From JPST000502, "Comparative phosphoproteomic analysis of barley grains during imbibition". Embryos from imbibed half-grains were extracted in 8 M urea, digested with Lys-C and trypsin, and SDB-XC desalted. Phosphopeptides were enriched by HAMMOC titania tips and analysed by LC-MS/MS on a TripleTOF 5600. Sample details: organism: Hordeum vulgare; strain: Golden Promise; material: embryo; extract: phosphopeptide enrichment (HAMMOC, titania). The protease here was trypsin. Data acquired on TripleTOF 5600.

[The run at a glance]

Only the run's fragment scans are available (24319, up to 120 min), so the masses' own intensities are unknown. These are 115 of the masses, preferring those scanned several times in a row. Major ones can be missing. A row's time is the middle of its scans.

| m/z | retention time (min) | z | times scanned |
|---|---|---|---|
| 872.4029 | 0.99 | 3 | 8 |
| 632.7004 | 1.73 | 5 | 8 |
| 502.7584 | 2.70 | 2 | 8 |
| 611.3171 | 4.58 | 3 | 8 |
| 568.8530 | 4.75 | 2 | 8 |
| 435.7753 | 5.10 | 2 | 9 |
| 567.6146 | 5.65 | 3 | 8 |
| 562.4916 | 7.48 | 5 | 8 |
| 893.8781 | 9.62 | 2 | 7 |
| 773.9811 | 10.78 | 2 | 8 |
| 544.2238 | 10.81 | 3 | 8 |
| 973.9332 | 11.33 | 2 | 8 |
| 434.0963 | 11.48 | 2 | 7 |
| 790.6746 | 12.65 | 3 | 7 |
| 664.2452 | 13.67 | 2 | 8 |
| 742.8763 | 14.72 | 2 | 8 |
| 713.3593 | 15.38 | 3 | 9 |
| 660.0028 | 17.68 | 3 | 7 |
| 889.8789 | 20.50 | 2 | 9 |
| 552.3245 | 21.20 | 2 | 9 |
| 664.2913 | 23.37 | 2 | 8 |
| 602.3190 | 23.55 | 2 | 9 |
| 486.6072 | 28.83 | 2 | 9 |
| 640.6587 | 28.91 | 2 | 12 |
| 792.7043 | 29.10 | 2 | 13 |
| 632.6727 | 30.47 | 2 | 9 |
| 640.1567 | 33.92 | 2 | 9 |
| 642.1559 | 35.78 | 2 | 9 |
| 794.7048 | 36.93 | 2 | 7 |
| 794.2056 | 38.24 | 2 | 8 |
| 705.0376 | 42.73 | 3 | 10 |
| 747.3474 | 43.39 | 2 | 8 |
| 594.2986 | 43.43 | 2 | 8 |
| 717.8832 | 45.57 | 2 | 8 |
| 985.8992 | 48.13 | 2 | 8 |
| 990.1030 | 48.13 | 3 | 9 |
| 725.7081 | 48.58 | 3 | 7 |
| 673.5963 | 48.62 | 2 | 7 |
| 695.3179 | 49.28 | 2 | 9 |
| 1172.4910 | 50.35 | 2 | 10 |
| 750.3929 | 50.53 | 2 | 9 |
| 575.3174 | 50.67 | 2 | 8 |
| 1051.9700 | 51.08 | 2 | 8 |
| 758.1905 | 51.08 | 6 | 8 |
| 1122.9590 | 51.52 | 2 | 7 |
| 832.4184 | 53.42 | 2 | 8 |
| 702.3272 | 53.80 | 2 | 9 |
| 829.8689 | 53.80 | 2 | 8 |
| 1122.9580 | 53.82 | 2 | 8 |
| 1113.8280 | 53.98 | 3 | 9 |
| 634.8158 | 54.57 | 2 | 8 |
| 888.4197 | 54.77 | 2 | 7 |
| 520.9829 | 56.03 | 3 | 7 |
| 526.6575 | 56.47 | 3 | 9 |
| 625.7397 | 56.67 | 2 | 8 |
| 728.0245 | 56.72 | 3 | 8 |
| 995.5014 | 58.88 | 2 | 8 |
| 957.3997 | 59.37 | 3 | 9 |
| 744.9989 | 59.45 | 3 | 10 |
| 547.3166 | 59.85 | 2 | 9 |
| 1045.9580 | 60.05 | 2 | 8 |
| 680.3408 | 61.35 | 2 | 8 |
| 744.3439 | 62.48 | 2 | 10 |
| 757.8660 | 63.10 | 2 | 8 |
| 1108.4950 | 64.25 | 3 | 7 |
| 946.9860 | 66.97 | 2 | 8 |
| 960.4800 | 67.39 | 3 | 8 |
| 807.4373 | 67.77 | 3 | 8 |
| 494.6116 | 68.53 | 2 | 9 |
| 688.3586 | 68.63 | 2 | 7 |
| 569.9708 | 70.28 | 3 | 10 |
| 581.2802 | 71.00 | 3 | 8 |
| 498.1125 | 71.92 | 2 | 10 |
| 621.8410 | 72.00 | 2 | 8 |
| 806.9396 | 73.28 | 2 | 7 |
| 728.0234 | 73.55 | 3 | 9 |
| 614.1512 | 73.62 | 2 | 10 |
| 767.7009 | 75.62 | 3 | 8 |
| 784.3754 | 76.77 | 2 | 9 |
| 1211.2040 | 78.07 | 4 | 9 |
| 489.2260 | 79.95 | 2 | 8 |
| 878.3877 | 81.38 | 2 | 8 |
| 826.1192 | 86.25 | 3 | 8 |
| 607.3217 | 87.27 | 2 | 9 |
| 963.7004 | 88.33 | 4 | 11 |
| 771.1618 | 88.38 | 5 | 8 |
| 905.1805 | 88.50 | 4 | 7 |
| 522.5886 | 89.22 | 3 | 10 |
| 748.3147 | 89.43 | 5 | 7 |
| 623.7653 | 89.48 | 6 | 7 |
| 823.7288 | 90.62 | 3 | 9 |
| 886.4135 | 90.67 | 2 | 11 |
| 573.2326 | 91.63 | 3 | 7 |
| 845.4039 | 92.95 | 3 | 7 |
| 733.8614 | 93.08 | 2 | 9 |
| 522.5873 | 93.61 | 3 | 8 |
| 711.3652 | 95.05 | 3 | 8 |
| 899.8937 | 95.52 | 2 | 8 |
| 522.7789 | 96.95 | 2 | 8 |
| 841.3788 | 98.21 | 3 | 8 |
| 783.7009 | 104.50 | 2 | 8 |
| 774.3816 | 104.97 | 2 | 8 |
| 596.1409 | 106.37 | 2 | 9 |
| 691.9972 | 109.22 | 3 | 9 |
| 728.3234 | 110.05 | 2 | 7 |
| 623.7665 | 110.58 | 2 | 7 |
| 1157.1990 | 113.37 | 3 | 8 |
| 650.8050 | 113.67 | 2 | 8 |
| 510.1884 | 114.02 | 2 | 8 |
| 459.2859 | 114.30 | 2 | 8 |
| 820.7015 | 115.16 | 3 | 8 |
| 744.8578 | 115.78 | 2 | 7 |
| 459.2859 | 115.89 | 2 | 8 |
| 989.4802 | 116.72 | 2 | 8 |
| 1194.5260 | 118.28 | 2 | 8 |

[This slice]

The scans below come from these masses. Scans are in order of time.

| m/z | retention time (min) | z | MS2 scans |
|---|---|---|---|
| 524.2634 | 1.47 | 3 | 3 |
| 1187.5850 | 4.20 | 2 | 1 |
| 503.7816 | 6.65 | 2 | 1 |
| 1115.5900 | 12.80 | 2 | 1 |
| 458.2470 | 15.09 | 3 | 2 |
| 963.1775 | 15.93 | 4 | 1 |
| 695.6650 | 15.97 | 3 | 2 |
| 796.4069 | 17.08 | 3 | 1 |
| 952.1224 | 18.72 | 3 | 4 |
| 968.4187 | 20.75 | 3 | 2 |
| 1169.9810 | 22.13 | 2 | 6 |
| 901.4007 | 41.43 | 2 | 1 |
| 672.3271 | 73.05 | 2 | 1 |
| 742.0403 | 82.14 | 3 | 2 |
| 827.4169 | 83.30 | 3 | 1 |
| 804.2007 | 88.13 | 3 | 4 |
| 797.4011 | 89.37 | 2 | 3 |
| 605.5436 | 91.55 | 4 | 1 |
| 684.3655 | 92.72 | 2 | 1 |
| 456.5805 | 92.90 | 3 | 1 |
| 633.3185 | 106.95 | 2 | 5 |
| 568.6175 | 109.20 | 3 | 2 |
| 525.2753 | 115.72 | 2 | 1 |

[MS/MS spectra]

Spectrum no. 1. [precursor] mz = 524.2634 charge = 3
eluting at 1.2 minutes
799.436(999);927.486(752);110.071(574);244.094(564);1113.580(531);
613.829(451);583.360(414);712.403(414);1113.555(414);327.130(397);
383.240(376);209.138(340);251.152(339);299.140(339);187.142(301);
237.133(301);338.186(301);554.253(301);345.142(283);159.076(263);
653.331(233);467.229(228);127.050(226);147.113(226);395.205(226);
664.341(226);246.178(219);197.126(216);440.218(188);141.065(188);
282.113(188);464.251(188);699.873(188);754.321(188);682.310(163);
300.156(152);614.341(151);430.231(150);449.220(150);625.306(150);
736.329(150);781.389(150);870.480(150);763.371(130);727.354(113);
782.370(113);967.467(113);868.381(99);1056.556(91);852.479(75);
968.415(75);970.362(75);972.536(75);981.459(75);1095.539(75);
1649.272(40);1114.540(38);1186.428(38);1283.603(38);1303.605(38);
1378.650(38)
Ion assignments: y1 = 147.113, y2 = 246.178, y3 = 383.240, y5 = 583.360, y6 = 712.403, y7 = 799.436, y8 = 870.480, y9 = 927.486, y9++ = 464.251, y11 = 1113.555, y12++ = 613.829, y13++ = 664.341, y14++ = 699.873, b3 = 244.094, b4 = 345.142, y11-H2O = 1095.539, b4-H2O = 327.130, b5-H2O = 440.218, internal AS-H2O = 141.065, internal AS = 159.076, internal LH = 251.152, internal LGE = 300.156, internal SLH = 338.186, internal ESLH = 467.229, immonium H = 110.071
Interpretation: GDATLGEGASESLHVK
Match confidence: 0.99
Other contenders: none

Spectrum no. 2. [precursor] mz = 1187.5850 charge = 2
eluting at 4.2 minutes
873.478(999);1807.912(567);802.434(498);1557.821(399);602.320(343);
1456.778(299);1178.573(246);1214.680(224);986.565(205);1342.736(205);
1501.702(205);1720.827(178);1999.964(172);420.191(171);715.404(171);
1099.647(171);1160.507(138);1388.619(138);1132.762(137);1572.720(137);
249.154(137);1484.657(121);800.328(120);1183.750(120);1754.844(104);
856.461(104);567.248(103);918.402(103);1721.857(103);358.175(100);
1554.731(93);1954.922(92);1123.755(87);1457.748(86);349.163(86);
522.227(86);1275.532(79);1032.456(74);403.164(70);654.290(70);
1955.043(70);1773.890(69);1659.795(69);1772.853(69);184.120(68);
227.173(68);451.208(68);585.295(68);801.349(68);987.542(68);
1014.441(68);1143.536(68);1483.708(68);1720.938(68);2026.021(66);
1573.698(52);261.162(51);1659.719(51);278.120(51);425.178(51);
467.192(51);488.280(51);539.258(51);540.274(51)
Ion assignments: y4 = 488.280, y5 = 602.320, y6 = 715.404, y7 = 802.434, y8 = 873.478, y9 = 986.565, y10 = 1099.647, y11 = 1214.680, y12 = 1342.736, y13 = 1456.778, y14 = 1557.821, y16 = 1807.912, y18 = 2026.021, b4 = 420.191, b5 = 567.248, b6 = 654.290, b8 = 918.402, b9 = 1032.456, b10 = 1160.507, b11 = 1275.532, b12 = 1388.619, b13 = 1501.702, b14 = 1572.720, b15 = 1659.795, b16 = 1772.853, b18 = 1999.964, y3-NH3 = 358.175, y5-NH3 = 585.295, y8-NH3 = 856.461, b4-NH3 = 403.164, b7-NH3 = 800.328, b9-H2O = 1014.441, b13-H2O = 1483.708, b13-NH3 = 1484.657, b14-H2O = 1554.731, b16-H2O = 1754.844, parent-H2O++ = 1178.573
Interpretation: YNAAFSYTNQDLIASLNLNNK
Match confidence: 0.99
Other contenders: none

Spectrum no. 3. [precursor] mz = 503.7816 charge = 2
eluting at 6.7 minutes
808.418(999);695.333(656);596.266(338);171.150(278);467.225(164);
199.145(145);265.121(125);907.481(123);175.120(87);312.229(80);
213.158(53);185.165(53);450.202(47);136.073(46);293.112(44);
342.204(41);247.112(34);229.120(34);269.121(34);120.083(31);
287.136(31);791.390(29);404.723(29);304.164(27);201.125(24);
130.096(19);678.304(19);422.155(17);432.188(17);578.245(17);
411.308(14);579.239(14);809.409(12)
Ion assignments: y1 = 175.120, y2 = 304.164, y3 = 467.225, y4 = 596.266, y5 = 695.333, y6 = 808.418, y7 = 907.481, b2 = 199.145, b3 = 312.229, y2-NH3 = 287.136, y3-NH3 = 450.202, y4-NH3 = 579.239, y5-NH3 = 678.304, y6-NH3 = 791.390, a2 = 171.150, internal VI-CO = 185.165, internal VE-CO = 201.125, internal VI = 213.158, internal VE = 229.120, internal EY-CO = 265.121, internal EY = 293.112, internal IVE = 342.204, internal EYE = 422.155, immonium Y = 136.073
Interpretation: VVIVEYER
Match confidence: 0.99
Other contenders: none

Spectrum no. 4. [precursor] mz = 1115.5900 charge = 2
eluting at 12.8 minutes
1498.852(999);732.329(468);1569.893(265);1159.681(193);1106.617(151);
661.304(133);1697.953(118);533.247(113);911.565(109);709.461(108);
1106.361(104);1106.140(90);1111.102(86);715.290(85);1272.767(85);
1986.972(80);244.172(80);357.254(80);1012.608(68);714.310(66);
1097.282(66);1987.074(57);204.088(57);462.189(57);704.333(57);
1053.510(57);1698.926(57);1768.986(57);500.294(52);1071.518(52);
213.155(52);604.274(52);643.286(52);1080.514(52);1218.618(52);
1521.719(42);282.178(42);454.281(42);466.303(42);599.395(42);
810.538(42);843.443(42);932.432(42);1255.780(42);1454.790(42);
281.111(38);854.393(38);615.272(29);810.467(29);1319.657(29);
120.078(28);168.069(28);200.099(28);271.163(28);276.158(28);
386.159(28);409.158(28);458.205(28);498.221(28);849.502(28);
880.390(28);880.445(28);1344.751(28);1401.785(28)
Ion assignments: y3 = 357.254, y7 = 709.461, y9 = 911.565, y10 = 1012.608, y11 = 1159.681, y12 = 1272.767, y13 = 1401.785, y14 = 1498.852, y15 = 1569.893, y16 = 1697.953, y17 = 1768.986, b5 = 462.189, b7 = 661.304, b8 = 732.329, b11 = 1071.518, b15 = 1521.719, b7-H2O = 643.286, b8-H2O = 714.310, b11-H2O = 1053.510, internal PALAI = 466.303, immonium F = 120.078
Interpretation: GFADAAQAPELFTTTPALAIPK
Match confidence: 0.99
Other contenders: none

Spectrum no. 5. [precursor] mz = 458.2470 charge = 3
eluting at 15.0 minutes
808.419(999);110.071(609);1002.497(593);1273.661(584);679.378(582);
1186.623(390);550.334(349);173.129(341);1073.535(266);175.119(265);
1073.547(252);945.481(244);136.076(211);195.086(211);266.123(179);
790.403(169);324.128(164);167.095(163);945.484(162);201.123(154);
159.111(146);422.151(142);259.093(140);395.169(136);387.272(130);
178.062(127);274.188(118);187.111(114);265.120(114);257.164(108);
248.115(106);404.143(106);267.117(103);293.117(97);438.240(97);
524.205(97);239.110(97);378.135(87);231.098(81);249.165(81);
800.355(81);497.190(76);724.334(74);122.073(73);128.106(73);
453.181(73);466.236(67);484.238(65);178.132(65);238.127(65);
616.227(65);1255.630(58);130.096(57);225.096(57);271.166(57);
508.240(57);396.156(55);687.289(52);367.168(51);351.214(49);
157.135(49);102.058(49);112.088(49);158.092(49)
Ion assignments: y1 = 175.119, y2 = 274.188, y3 = 387.272, y4 = 550.334, y5 = 679.378, y6 = 808.419, y7 = 945.481, y8 = 1002.497, y9 = 1073.535, y10 = 1186.623, y11 = 1273.661, b2 = 187.111, y1-NH3 = 158.092, y2-NH3 = 257.164, y6-H2O = 790.403, y11-H2O = 1255.630, a2 = 159.111, internal GH-CO = 167.095, internal SL-CO = 173.129, internal GH = 195.086, internal SL = 201.123, internal EE-CO = 231.098, internal EE = 259.093, internal AGH = 266.123, internal GHE = 324.128, internal AGHE = 395.169, immonium H = 110.071, immonium R-NH3 = 112.088, immonium Y = 136.076
Interpretation: VSLAGHEEYIVR
Match confidence: 0.99
Other contenders: none

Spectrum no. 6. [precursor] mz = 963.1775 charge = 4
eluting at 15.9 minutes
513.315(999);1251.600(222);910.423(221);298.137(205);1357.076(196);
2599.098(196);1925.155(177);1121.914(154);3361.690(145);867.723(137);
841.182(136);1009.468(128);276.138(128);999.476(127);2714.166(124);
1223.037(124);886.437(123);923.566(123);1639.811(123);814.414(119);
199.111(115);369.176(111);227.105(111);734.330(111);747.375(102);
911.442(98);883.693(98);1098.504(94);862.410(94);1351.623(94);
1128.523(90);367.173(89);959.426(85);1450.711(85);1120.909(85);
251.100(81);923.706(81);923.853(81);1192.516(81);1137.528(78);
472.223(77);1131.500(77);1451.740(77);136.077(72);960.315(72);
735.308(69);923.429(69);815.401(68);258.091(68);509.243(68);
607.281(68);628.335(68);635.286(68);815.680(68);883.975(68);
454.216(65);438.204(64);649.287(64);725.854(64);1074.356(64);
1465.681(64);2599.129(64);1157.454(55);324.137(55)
Ion assignments: y6 = 649.287, y10+++ = 367.173, y15 = 1639.811, y19+++ = 735.308, y22++ = 1223.037, y22+++ = 815.680, y24 = 2599.098, y26++ = 1357.076, b2 = 276.138, b7 = 910.423, b8 = 1009.468, b9 = 1137.528, b11 = 1251.600, y13-H2O = 1465.681, b18-H2O++ = 959.426, internal PC(cam)LT = 472.223, internal PC(cam)LTY = 635.286, immonium Y = 136.077
Interpretation: M(ox)KPC(cam)LTYVQGGPGPSGEC(cam)C(cam)N(deam)GVRDLHNQAQSSGDR
Match confidence: 0.40
Other contenders: M(ox)KPC(cam)LTYVQGGPGPSGEC(cam)C(cam)NGVRDLHN(deam)QAQSSGDR - 0.30; M(ox)KPC(cam)LTYVQGGPGPSGEC(cam)C(cam)NGVRDLHNQ(deam)AQSSGDR - 0.05; another sequence or form - 0.25
Localization is not certain.

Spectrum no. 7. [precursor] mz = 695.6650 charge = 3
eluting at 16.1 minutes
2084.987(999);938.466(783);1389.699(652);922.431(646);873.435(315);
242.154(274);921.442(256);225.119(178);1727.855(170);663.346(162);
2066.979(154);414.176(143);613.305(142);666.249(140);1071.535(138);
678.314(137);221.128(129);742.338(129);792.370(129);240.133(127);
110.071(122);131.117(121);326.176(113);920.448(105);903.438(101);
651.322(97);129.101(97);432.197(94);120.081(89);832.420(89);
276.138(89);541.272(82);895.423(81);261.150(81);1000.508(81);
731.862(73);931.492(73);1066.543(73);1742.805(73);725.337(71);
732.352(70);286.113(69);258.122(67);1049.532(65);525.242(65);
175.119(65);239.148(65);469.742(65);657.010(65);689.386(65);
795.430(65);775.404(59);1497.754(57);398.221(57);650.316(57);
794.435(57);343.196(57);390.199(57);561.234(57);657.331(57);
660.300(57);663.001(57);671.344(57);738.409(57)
Ion assignments: y3 = 398.221, y5 = 613.305, y6 = 742.338, y8 = 938.466, y8++ = 469.742, y9 = 1066.543, y11++ = 671.344, y14 = 1742.805, y15++ = 922.431, b2 = 242.154, b3 = 343.196, y1-H2O = 129.101, y8-H2O = 920.448, y13-H3PO4 = 1497.754, y15-H3PO4++ = 873.435, b2-NH3 = 225.119, b3-NH3 = 326.176, b8-H3PO4 = 921.442, b9-H3PO4 = 1049.532, parent-H3PO4+++ = 663.001, parent = 2084.987, immonium H = 110.071, immonium F = 120.081
Interpretation: LQTFSS(ph)FQKPVETNHNK
Match confidence: 0.55
Other contenders: LQTFS(ph)SFQKPVETNHNK - 0.45
Localization is not certain.

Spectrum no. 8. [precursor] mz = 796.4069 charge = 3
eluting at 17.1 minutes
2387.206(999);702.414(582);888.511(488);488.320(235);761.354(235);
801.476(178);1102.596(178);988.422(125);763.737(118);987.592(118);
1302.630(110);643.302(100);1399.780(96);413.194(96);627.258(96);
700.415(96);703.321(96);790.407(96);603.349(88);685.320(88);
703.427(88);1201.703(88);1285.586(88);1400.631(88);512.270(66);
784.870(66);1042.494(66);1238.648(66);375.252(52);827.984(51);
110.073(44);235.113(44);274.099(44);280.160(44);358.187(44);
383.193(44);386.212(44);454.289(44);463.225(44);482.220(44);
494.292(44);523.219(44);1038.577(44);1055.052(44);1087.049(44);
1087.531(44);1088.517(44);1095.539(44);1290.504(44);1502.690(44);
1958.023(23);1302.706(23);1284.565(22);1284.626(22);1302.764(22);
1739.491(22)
Ion assignments: y4 = 488.320, y5 = 603.349, y6 = 702.414, y7 = 801.476, y8 = 888.511, y9 = 987.592, y9++ = 494.292, y10 = 1102.596, y11 = 1201.703, y12 = 1302.706, y13 = 1399.780, y15++ = 827.984, y19++ = 1087.049, b8 = 988.422, b11 = 1285.586, b11++ = 643.302, b12 = 1400.631, b12-H3PO4 = 1302.630, b14-H2O++ = 784.870, parent-H3PO4+++ = 763.737, parent-H2O+++ = 790.407, parent = 2387.206, internal PTVDV = 512.270
Interpretation: LTGM(ox)S(ph)FRVPTVDVSVVDLTVR
Match confidence: 0.75
Other contenders: LT(ph)GM(ox)SFRVPTVDVSVVDLTVR - 0.25
Localization is not certain.

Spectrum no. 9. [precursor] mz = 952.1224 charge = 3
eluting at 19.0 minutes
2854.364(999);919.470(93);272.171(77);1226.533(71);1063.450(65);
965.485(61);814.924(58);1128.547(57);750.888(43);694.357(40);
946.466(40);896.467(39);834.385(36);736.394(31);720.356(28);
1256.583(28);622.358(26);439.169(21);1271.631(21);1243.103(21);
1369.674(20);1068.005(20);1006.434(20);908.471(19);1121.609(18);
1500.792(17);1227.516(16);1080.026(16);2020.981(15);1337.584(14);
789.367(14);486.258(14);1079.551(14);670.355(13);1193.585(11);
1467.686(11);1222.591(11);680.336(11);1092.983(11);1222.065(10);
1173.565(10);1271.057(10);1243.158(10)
Ion assignments: y2 = 272.171, y3 = 439.169, y6 = 720.356, y7 = 834.385, y9 = 1006.434, y10 = 1063.450, y11 = 1226.533, y13 = 1467.686, y19++ = 1092.983, y23++ = 1271.057, b5 = 486.258, b11 = 1121.609, b13++ = 694.357, b14 = 1500.792, b14++ = 750.888, b15++ = 814.924, b16++ = 896.467, b19 = 2020.981, b20++ = 1068.005, y6-H3PO4 = 622.358, y9-H3PO4 = 908.471, y10-H3PO4 = 965.485, y11-H3PO4 = 1128.547, y12-H3PO4 = 1256.583, y22-H3PO4++ = 1193.585, y24-H3PO4++ = 1271.631, b13-H2O = 1369.674, b24-H3PO4++ = 1243.103, parent-H3PO4+++ = 919.470, parent = 2854.364
Interpretation: LTVGDIASHVQHEIQYGGDNPLAS(ph)PR
Match confidence: 0.99
Other contenders: none

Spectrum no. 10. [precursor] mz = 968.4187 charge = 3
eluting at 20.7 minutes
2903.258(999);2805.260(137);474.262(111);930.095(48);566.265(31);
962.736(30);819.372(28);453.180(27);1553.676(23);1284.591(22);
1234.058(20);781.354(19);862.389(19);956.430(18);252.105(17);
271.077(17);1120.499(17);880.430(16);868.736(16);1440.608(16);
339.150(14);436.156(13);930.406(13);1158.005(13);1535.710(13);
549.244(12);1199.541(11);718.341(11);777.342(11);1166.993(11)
Ion assignments: y4 = 474.262, y6 = 718.341, y7 = 819.372, y8 = 956.430, y10 = 1199.541, b4 = 453.180, b5 = 566.265, b7 = 781.354, b8 = 880.430, b21++ = 1158.005, y13-H3PO4 = 1440.608, y14-H3PO4 = 1553.676, y14-H3PO4++ = 777.342, y21-H3PO4++ = 1120.499, y23-H3PO4++ = 1234.058, b4-NH3 = 436.156, b5-NH3 = 549.244, parent-NH3+++ = 962.736
Interpretation: SNHNLSQVSEGVLS(ph)GDENHTEDTPTR
Match confidence: 0.98
Other contenders: none

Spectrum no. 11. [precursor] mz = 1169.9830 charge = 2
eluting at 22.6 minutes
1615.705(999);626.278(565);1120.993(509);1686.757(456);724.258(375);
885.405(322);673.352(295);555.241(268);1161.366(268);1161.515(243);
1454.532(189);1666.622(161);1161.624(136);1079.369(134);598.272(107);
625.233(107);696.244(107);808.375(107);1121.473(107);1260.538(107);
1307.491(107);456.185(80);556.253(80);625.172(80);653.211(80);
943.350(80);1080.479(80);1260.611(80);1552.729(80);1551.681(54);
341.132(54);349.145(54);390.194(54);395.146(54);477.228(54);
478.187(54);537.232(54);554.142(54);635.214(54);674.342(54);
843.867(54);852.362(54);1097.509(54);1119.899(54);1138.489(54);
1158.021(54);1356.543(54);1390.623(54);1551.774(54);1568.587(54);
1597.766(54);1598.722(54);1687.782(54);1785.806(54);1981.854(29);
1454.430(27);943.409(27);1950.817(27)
Ion assignments: y3 = 390.194, y4 = 477.228, y6 = 673.352, y10 = 1161.515, y14 = 1615.705, y14++ = 808.375, y15 = 1686.757, y15++ = 843.867, y16 = 1785.806, b5 = 554.142, b6 = 653.211, b7 = 724.258, b10 = 1079.369, b12 = 1307.491, b13 = 1454.532, b15 = 1666.622, y10-CH4SO = 1097.509, b6-H3PO4 = 555.241, b6-H2O = 635.214, b7-H3PO4 = 626.278, b9-H3PO4 = 852.362, b11-H3PO4 = 1080.479, b13-H3PO4 = 1356.543, parent-H3PO4++ = 1120.993
Interpretation: AAES(ph)DVAPEEVEM(ox)PDPVSENK
Match confidence: 0.99
Other contenders: none

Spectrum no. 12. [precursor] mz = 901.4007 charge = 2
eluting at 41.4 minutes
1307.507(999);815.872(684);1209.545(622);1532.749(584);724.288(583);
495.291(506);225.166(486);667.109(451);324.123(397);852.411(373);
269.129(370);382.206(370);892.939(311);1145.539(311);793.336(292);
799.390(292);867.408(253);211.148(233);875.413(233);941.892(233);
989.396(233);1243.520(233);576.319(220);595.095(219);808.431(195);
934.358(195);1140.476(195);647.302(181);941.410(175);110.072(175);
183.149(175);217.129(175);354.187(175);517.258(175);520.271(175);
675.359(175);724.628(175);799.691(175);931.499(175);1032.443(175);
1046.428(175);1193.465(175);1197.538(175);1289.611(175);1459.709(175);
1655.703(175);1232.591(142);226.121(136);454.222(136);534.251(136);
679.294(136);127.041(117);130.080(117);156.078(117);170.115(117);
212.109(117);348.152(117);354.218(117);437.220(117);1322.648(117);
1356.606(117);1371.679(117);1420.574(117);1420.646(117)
Ion assignments: y9 = 1046.428, y10 = 1193.465, y11 = 1307.507, y12 = 1420.574, y14++ = 815.872, b3 = 269.129, b4 = 382.206, b5 = 495.291, b15 = 1655.703, y5-H3PO4 = 576.319, y11-H3PO4 = 1209.545, y14-H3PO4 = 1532.749, b12-H3PO4 = 1197.538, parent-H3PO4++ = 852.411
Interpretation: GNPLINM(ox)NNSGS(ph)FNVK
Match confidence: 0.85
Other contenders: GNPLINM(ox)NNS(ph)GSFNVK - 0.15
Localization is not certain.

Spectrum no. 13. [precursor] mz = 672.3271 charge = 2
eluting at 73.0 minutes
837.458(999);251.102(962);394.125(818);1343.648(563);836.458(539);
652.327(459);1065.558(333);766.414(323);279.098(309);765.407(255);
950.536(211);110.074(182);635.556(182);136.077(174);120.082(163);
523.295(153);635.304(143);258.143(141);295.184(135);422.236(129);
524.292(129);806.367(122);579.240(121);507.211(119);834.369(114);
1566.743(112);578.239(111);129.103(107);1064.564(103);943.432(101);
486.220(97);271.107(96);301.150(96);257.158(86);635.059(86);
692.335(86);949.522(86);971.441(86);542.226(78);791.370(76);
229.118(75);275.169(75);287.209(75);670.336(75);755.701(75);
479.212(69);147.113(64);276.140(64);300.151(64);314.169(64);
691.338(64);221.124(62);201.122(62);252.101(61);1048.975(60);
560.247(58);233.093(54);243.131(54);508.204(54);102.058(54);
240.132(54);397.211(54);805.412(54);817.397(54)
Ion assignments: y1 = 147.113, y2 = 275.169, y3 = 422.236, y4 = 523.295, y5 = 652.327, y6 = 765.407, y7 = 836.458, y8 = 949.522, y9 = 1064.564, b2 = 279.098, b3 = 394.125, b4 = 507.211, b5 = 578.239, b6 = 691.338, y1-H2O = 129.103, y2-NH3 = 258.143, y5-NH3 = 635.304, a2 = 251.102, a4 = 479.212, internal DI-CO = 201.122, internal DI = 229.118, internal AIE = 314.169, immonium F = 120.082, immonium Y = 136.077, b5 isotope = 579.240, b6 isotope = 692.335, y6 isotope = 766.414, y7 isotope = 837.458, y9 isotope = 1065.558
Interpretation: DYDIAIETFQK isolated at M+1
Match confidence: 0.90
Other contenders: none

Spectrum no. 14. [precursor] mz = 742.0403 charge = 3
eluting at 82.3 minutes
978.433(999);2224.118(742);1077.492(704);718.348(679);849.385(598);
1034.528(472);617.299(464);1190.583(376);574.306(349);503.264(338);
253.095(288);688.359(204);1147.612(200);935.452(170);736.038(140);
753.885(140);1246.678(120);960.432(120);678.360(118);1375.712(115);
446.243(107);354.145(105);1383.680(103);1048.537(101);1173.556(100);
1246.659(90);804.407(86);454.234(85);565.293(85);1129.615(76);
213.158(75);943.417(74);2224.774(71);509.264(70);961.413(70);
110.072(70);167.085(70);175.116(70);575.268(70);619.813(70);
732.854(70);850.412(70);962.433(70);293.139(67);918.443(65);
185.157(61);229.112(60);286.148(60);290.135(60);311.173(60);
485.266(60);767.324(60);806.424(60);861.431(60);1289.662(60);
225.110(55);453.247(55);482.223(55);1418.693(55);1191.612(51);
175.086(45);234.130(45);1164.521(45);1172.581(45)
Ion assignments: y1 = 175.116, y4 = 446.243, y5 = 503.264, y6 = 617.299, y7 = 718.348, y8 = 849.385, y9 = 978.433, y10 = 1077.492, y11 = 1190.583, y12 = 1289.662, y13 = 1418.693, b2 = 253.095, b3 = 354.145, b6 = 678.360, b7 = 806.424, b8 = 935.452, b9 = 1034.528, b10 = 1147.612, b10++ = 574.306, b11 = 1246.678, b12 = 1375.712, b12++ = 688.359, b13++ = 753.885, b14++ = 804.407, b15++ = 861.431, b17++ = 918.443, y9-H2O = 960.432, y9-NH3 = 961.413, y11-H2O = 1172.581, y11-NH3 = 1173.556, b10-H2O = 1129.615, b10-H2O++ = 565.293, parent-H2O+++ = 736.038, internal VL = 213.158, immonium H = 110.072
Interpretation: DHTKPVQEVLVEMTNGGVDR
Match confidence: 0.99
Other contenders: none

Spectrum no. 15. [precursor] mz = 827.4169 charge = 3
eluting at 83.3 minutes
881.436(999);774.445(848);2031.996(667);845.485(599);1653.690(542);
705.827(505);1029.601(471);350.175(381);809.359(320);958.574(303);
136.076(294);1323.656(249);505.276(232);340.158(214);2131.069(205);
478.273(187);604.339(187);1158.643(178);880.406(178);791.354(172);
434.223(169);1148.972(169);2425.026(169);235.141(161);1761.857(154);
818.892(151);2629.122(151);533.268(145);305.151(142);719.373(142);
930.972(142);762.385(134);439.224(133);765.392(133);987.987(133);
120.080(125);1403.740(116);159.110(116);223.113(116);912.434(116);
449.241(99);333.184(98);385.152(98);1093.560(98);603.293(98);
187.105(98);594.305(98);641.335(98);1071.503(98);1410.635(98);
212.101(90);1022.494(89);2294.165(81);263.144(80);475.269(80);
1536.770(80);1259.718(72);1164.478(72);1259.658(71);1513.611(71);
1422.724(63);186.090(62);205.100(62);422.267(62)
Ion assignments: y5++ = 333.184, y9 = 1093.560, y11 = 1323.656, y12 = 1422.724, y13 = 1536.770, y15 = 1761.857, y15++ = 881.436, y16++ = 930.972, y17++ = 987.987, y18 = 2031.996, y19 = 2131.069, y20 = 2294.165, b2 = 187.105, b3 = 350.175, b4 = 449.241, b7 = 719.373, y10-NH3++ = 603.293, a2 = 159.110, immonium F = 120.080, immonium Y = 136.076
Interpretation: SVYVGNVPQNVTEADLENEFKK
Match confidence: 0.99
Other contenders: none

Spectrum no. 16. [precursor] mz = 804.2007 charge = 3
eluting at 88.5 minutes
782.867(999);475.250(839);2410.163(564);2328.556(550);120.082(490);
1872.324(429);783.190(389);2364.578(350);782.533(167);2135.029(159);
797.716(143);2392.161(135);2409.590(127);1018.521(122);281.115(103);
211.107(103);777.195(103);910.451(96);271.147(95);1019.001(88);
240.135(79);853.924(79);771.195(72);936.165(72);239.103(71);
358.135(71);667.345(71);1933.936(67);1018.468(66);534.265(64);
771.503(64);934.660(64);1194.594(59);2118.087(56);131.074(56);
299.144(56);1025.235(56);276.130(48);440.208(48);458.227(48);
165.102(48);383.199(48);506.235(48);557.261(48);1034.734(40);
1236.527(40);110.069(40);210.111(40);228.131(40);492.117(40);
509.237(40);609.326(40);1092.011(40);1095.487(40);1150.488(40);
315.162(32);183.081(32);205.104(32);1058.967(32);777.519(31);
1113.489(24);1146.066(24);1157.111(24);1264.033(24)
Ion assignments: no assignments
Interpretation: unidentified

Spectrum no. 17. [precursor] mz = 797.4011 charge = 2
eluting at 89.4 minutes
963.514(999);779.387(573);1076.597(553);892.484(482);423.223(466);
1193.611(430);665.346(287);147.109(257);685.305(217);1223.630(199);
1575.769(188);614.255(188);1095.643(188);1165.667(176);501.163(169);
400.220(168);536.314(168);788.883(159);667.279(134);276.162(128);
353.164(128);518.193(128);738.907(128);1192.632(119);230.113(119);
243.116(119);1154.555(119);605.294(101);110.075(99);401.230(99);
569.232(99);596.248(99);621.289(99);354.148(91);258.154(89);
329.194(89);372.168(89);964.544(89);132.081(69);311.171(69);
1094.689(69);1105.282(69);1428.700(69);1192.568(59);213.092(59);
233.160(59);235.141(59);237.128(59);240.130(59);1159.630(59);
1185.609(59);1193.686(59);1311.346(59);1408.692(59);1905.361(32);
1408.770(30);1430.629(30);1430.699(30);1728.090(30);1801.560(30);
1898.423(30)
Ion assignments: y3 = 423.223, y4 = 536.314, y5 = 665.346, y6 = 779.387, y7 = 892.484, y8 = 963.514, y9 = 1076.597, y10 = 1223.630, y12 = 1408.692, b5 = 518.193, y10-CH4SO = 1159.630, b4-NH3 = 354.148, b6-NH3 = 614.255, b7-NH3 = 685.305, b11-NH3 = 1154.555, parent-NH3++ = 788.883
Interpretation: ANGQM(ox)LAINEIFEK
Match confidence: 0.99
Other contenders: none

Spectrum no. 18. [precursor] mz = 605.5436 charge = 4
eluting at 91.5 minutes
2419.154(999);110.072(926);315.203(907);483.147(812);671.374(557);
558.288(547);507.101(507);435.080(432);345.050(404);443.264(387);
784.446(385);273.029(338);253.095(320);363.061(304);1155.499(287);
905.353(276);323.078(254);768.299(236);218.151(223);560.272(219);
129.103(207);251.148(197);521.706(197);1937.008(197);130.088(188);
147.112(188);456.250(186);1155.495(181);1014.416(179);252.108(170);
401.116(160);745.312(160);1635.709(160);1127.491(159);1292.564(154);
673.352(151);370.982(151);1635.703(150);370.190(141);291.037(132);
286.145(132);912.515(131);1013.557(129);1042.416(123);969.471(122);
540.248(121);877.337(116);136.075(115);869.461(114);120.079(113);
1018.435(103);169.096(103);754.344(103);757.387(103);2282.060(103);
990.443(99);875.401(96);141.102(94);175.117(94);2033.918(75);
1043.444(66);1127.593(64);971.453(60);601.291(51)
Ion assignments: y1 = 147.112, y2 = 218.151, y3 = 315.203, y5 = 443.264, y6 = 558.288, y7 = 671.374, y8 = 784.446, y9 = 912.515, y10 = 1013.557, y11 = 1127.593, y17 = 1937.008, y20 = 2282.060, b2 = 253.095, b4 = 483.147, b6 = 768.299, b7 = 905.353, b8 = 1042.416, b8++ = 521.706, b9 = 1155.495, b10 = 1292.564, b13 = 1635.703, b17 = 2033.918, y1-H2O = 129.103, y1-NH3 = 130.088, b12-H2O++ = 745.312, a8 = 1014.416, parent-NH3++++ = 601.291, parent = 2419.154, internal AP-CO = 141.102, internal AP = 169.096, internal HL = 251.148, internal HN = 252.108, internal ERHH = 560.272, immonium H = 110.072
Interpretation: HDDDERHHLHNTQLLDGAPAK
Match confidence: 0.99
Other contenders: none

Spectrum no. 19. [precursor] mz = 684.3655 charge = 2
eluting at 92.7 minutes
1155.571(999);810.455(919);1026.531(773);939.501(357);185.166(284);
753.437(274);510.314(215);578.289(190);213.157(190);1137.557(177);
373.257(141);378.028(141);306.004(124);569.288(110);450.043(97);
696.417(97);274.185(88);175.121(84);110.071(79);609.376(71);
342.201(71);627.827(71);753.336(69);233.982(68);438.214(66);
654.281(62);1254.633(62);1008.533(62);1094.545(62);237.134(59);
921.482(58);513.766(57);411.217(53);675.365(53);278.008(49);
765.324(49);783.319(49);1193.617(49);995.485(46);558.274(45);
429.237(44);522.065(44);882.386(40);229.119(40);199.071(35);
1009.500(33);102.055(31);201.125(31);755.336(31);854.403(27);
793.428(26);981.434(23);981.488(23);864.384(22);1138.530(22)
Ion assignments: y1 = 175.121, y2 = 274.185, y3 = 373.257, y4 = 510.314, y5 = 609.376, y6 = 696.417, y7 = 753.437, y8 = 810.455, y9 = 939.501, y10 = 1026.531, y10++ = 513.766, y11 = 1155.571, y11++ = 578.289, y12 = 1254.633, y12++ = 627.827, b2 = 213.157, b3 = 342.201, b4 = 429.237, b5 = 558.274, b10 = 995.485, b11 = 1094.545, b12 = 1193.617, y8-NH3 = 793.428, y9-H2O = 921.482, y10-H2O = 1008.533, y10-NH3 = 1009.500, y11-H2O = 1137.557, y11-NH3 = 1138.530, y11-H2O++ = 569.288, b4-H2O = 411.217, a2 = 185.166, parent-H2O++ = 675.365, internal VE-CO = 201.125, internal VE = 229.119, internal VH = 237.134, immonium E = 102.055, immonium H = 110.071
Interpretation: LVESEGGSVHVVR
Match confidence: 0.99
Other contenders: none

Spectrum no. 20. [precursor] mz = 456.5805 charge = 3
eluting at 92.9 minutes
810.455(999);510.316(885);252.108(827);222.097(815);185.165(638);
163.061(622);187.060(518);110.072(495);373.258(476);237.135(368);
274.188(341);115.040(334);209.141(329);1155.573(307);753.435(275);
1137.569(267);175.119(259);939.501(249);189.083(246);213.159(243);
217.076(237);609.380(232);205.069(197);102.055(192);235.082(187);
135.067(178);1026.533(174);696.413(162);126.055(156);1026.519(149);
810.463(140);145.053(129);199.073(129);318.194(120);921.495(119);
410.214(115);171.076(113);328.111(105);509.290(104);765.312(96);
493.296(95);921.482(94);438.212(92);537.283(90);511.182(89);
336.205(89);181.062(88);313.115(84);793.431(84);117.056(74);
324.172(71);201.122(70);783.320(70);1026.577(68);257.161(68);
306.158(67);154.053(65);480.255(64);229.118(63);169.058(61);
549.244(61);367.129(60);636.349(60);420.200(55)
Same neutral mass as scan 19, at another charge and at about the same time. The peaks in common include scan 19's y4, y5, y6, y7, y8, y9, y10 and y11.
Ion assignments: y1 = 175.119, y2 = 274.188, y3 = 373.258, y4 = 510.316, y5 = 609.380, y6 = 696.413, y7 = 753.435, y8 = 810.455, y9 = 939.501, y10 = 1026.533, y11 = 1155.573, b2 = 213.159, y2-NH3 = 257.161, y8-NH3 = 793.431, y9-H2O = 921.495, y11-H2O = 1137.569, a2 = 185.165, internal VE-CO = 201.122, internal VH-CO = 209.141, internal VE = 229.118, internal VH = 237.135, internal VHV = 336.205, immonium E = 102.055, immonium H = 110.072
Interpretation: LVESEGGSVHVVR
Match confidence: 0.99
Other contenders: none

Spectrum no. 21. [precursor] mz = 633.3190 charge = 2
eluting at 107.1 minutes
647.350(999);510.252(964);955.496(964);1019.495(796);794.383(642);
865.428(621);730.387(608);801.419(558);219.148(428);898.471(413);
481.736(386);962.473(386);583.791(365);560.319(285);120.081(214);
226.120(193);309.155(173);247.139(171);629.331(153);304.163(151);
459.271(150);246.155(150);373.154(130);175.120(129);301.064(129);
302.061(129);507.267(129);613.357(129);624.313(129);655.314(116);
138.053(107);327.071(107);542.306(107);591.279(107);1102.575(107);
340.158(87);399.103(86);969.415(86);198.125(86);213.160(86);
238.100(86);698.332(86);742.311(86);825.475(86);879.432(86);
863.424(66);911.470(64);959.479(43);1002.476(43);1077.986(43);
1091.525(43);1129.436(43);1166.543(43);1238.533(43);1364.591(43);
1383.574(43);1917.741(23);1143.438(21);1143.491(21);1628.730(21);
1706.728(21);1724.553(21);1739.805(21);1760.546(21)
Ion assignments: y1 = 175.120, y2 = 246.155, y4 = 459.271, y5 = 560.319, y6 = 647.350, y7 = 794.383, y8 = 865.428, y9 = 962.473, y9++ = 481.736, y10 = 1019.495, y10++ = 510.252, y11 = 1166.543, y11++ = 583.791, b3 = 304.163, b11 = 1091.525, y5-H2O = 542.306, y6-H2O = 629.331, y7-CH4SO = 730.387, y8-CH4SO = 801.419, y10-CH4SO = 955.496, y11-CH4SO = 1102.575, b10-H2O = 1002.476, a2 = 219.148, parent-H2O++ = 624.313, internal GPA = 226.120, internal GPAM(ox) = 373.154, immonium F = 120.081
Interpretation: VFGPAM(ox)STNVAR
Match confidence: 0.99
Other contenders: none

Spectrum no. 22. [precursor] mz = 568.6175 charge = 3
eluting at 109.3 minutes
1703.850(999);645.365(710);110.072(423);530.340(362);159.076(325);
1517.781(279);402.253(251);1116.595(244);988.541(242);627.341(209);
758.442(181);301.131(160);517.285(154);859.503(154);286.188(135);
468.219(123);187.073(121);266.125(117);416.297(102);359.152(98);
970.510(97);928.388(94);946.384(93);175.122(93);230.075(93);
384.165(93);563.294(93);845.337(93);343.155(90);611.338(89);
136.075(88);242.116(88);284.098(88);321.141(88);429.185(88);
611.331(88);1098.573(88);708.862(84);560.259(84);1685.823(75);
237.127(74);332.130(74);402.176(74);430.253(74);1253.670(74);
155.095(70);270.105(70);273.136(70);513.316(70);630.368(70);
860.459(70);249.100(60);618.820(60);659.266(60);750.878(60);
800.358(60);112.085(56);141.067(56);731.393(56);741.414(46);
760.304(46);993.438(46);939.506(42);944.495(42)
Ion assignments: y3 = 416.297, y4 = 530.340, y5 = 645.365, y6 = 758.442, y7 = 859.503, y7++ = 430.253, y8 = 988.541, y9 = 1116.595, y10 = 1253.670, y10++ = 627.341, y11++ = 708.862, y12 = 1517.781, b2 = 187.073, b7 = 845.337, b8 = 946.384, y2-NH3 = 286.188, y4-NH3 = 513.316, y6-NH3 = 741.414, y9-H2O = 1098.573, y10-NH3++ = 618.820, y12-NH3++ = 750.878, b3-H2O = 270.105, b8-H2O = 928.388, a2 = 159.076, internal DN = 230.075, internal HQ = 266.125, internal YH-CO = 273.136, internal YH = 301.131, internal QET = 359.152, internal TYH-H2O = 384.165, internal TYH = 402.176, internal YHQ = 429.185, immonium H = 110.072, immonium Y = 136.075
Interpretation: DATYHQETLDNLRK
Match confidence: 0.99
Other contenders: none

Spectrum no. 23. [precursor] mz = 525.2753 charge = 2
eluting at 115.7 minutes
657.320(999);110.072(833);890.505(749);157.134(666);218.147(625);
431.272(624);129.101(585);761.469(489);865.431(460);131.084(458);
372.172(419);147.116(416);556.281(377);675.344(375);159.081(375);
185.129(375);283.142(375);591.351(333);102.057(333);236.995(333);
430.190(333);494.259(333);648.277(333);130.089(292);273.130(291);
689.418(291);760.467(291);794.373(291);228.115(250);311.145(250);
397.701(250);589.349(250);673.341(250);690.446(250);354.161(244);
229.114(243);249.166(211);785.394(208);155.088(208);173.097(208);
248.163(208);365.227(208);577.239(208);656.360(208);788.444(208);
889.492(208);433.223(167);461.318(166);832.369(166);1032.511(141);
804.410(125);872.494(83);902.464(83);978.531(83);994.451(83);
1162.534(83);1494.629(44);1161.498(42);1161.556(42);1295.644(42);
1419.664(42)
Ion assignments: y2 = 218.147, y4 = 494.259, y5 = 657.320, y6 = 794.373, y6++ = 397.701, y7 = 865.431, b2 = 185.129, b5 = 556.281, y1-H2O = 129.101, a2 = 157.134, internal HYFE = 577.239, immonium H = 110.072
Interpretation: ALAHYFEAK
Match confidence: 0.99
Other contenders: none

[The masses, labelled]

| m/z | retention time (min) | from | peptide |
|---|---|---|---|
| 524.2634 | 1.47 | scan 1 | GDATLGEGASESLHVK |
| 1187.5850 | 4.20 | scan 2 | YNAAFSYTNQDLIASLNLNNK |
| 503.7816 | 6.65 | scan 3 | VVIVEYER |
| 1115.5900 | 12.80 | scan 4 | GFADAAQAPELFTTTPALAIPK |
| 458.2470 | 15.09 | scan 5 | VSLAGHEEYIVR |
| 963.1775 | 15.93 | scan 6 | M(ox)KPC(cam)LTYVQGGPGPSGEC(cam)C(cam)N(deam)GVRDLHNQAQSSGDR (only a guess) |
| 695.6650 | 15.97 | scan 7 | LQTFSS(ph)FQKPVETNHNK (site uncertain) |
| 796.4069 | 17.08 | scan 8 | LTGM(ox)S(ph)FRVPTVDVSVVDLTVR (site uncertain) |
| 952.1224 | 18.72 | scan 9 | LTVGDIASHVQHEIQYGGDNPLAS(ph)PR |
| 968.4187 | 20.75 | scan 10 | SNHNLSQVSEGVLS(ph)GDENHTEDTPTR |
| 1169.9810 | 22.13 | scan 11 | AAES(ph)DVAPEEVEM(ox)PDPVSENK |
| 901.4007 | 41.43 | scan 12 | GNPLINM(ox)NNSGS(ph)FNVK (site uncertain) |
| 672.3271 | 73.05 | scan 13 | DYDIAIETFQK isolated at M+1 |
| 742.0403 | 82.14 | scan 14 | DHTKPVQEVLVEMTNGGVDR |
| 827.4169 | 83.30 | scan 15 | SVYVGNVPQNVTEADLENEFKK |
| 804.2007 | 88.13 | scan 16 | not assigned |
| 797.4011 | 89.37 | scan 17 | ANGQM(ox)LAINEIFEK |
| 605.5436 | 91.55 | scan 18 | HDDDERHHLHNTQLLDGAPAK |
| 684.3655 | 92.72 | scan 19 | LVESEGGSVHVVR |
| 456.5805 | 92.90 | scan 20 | LVESEGGSVHVVR |
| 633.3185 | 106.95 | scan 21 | VFGPAM(ox)STNVAR |
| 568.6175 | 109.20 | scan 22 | DATYHQETLDNLRK |
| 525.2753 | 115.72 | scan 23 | ALAHYFEAK |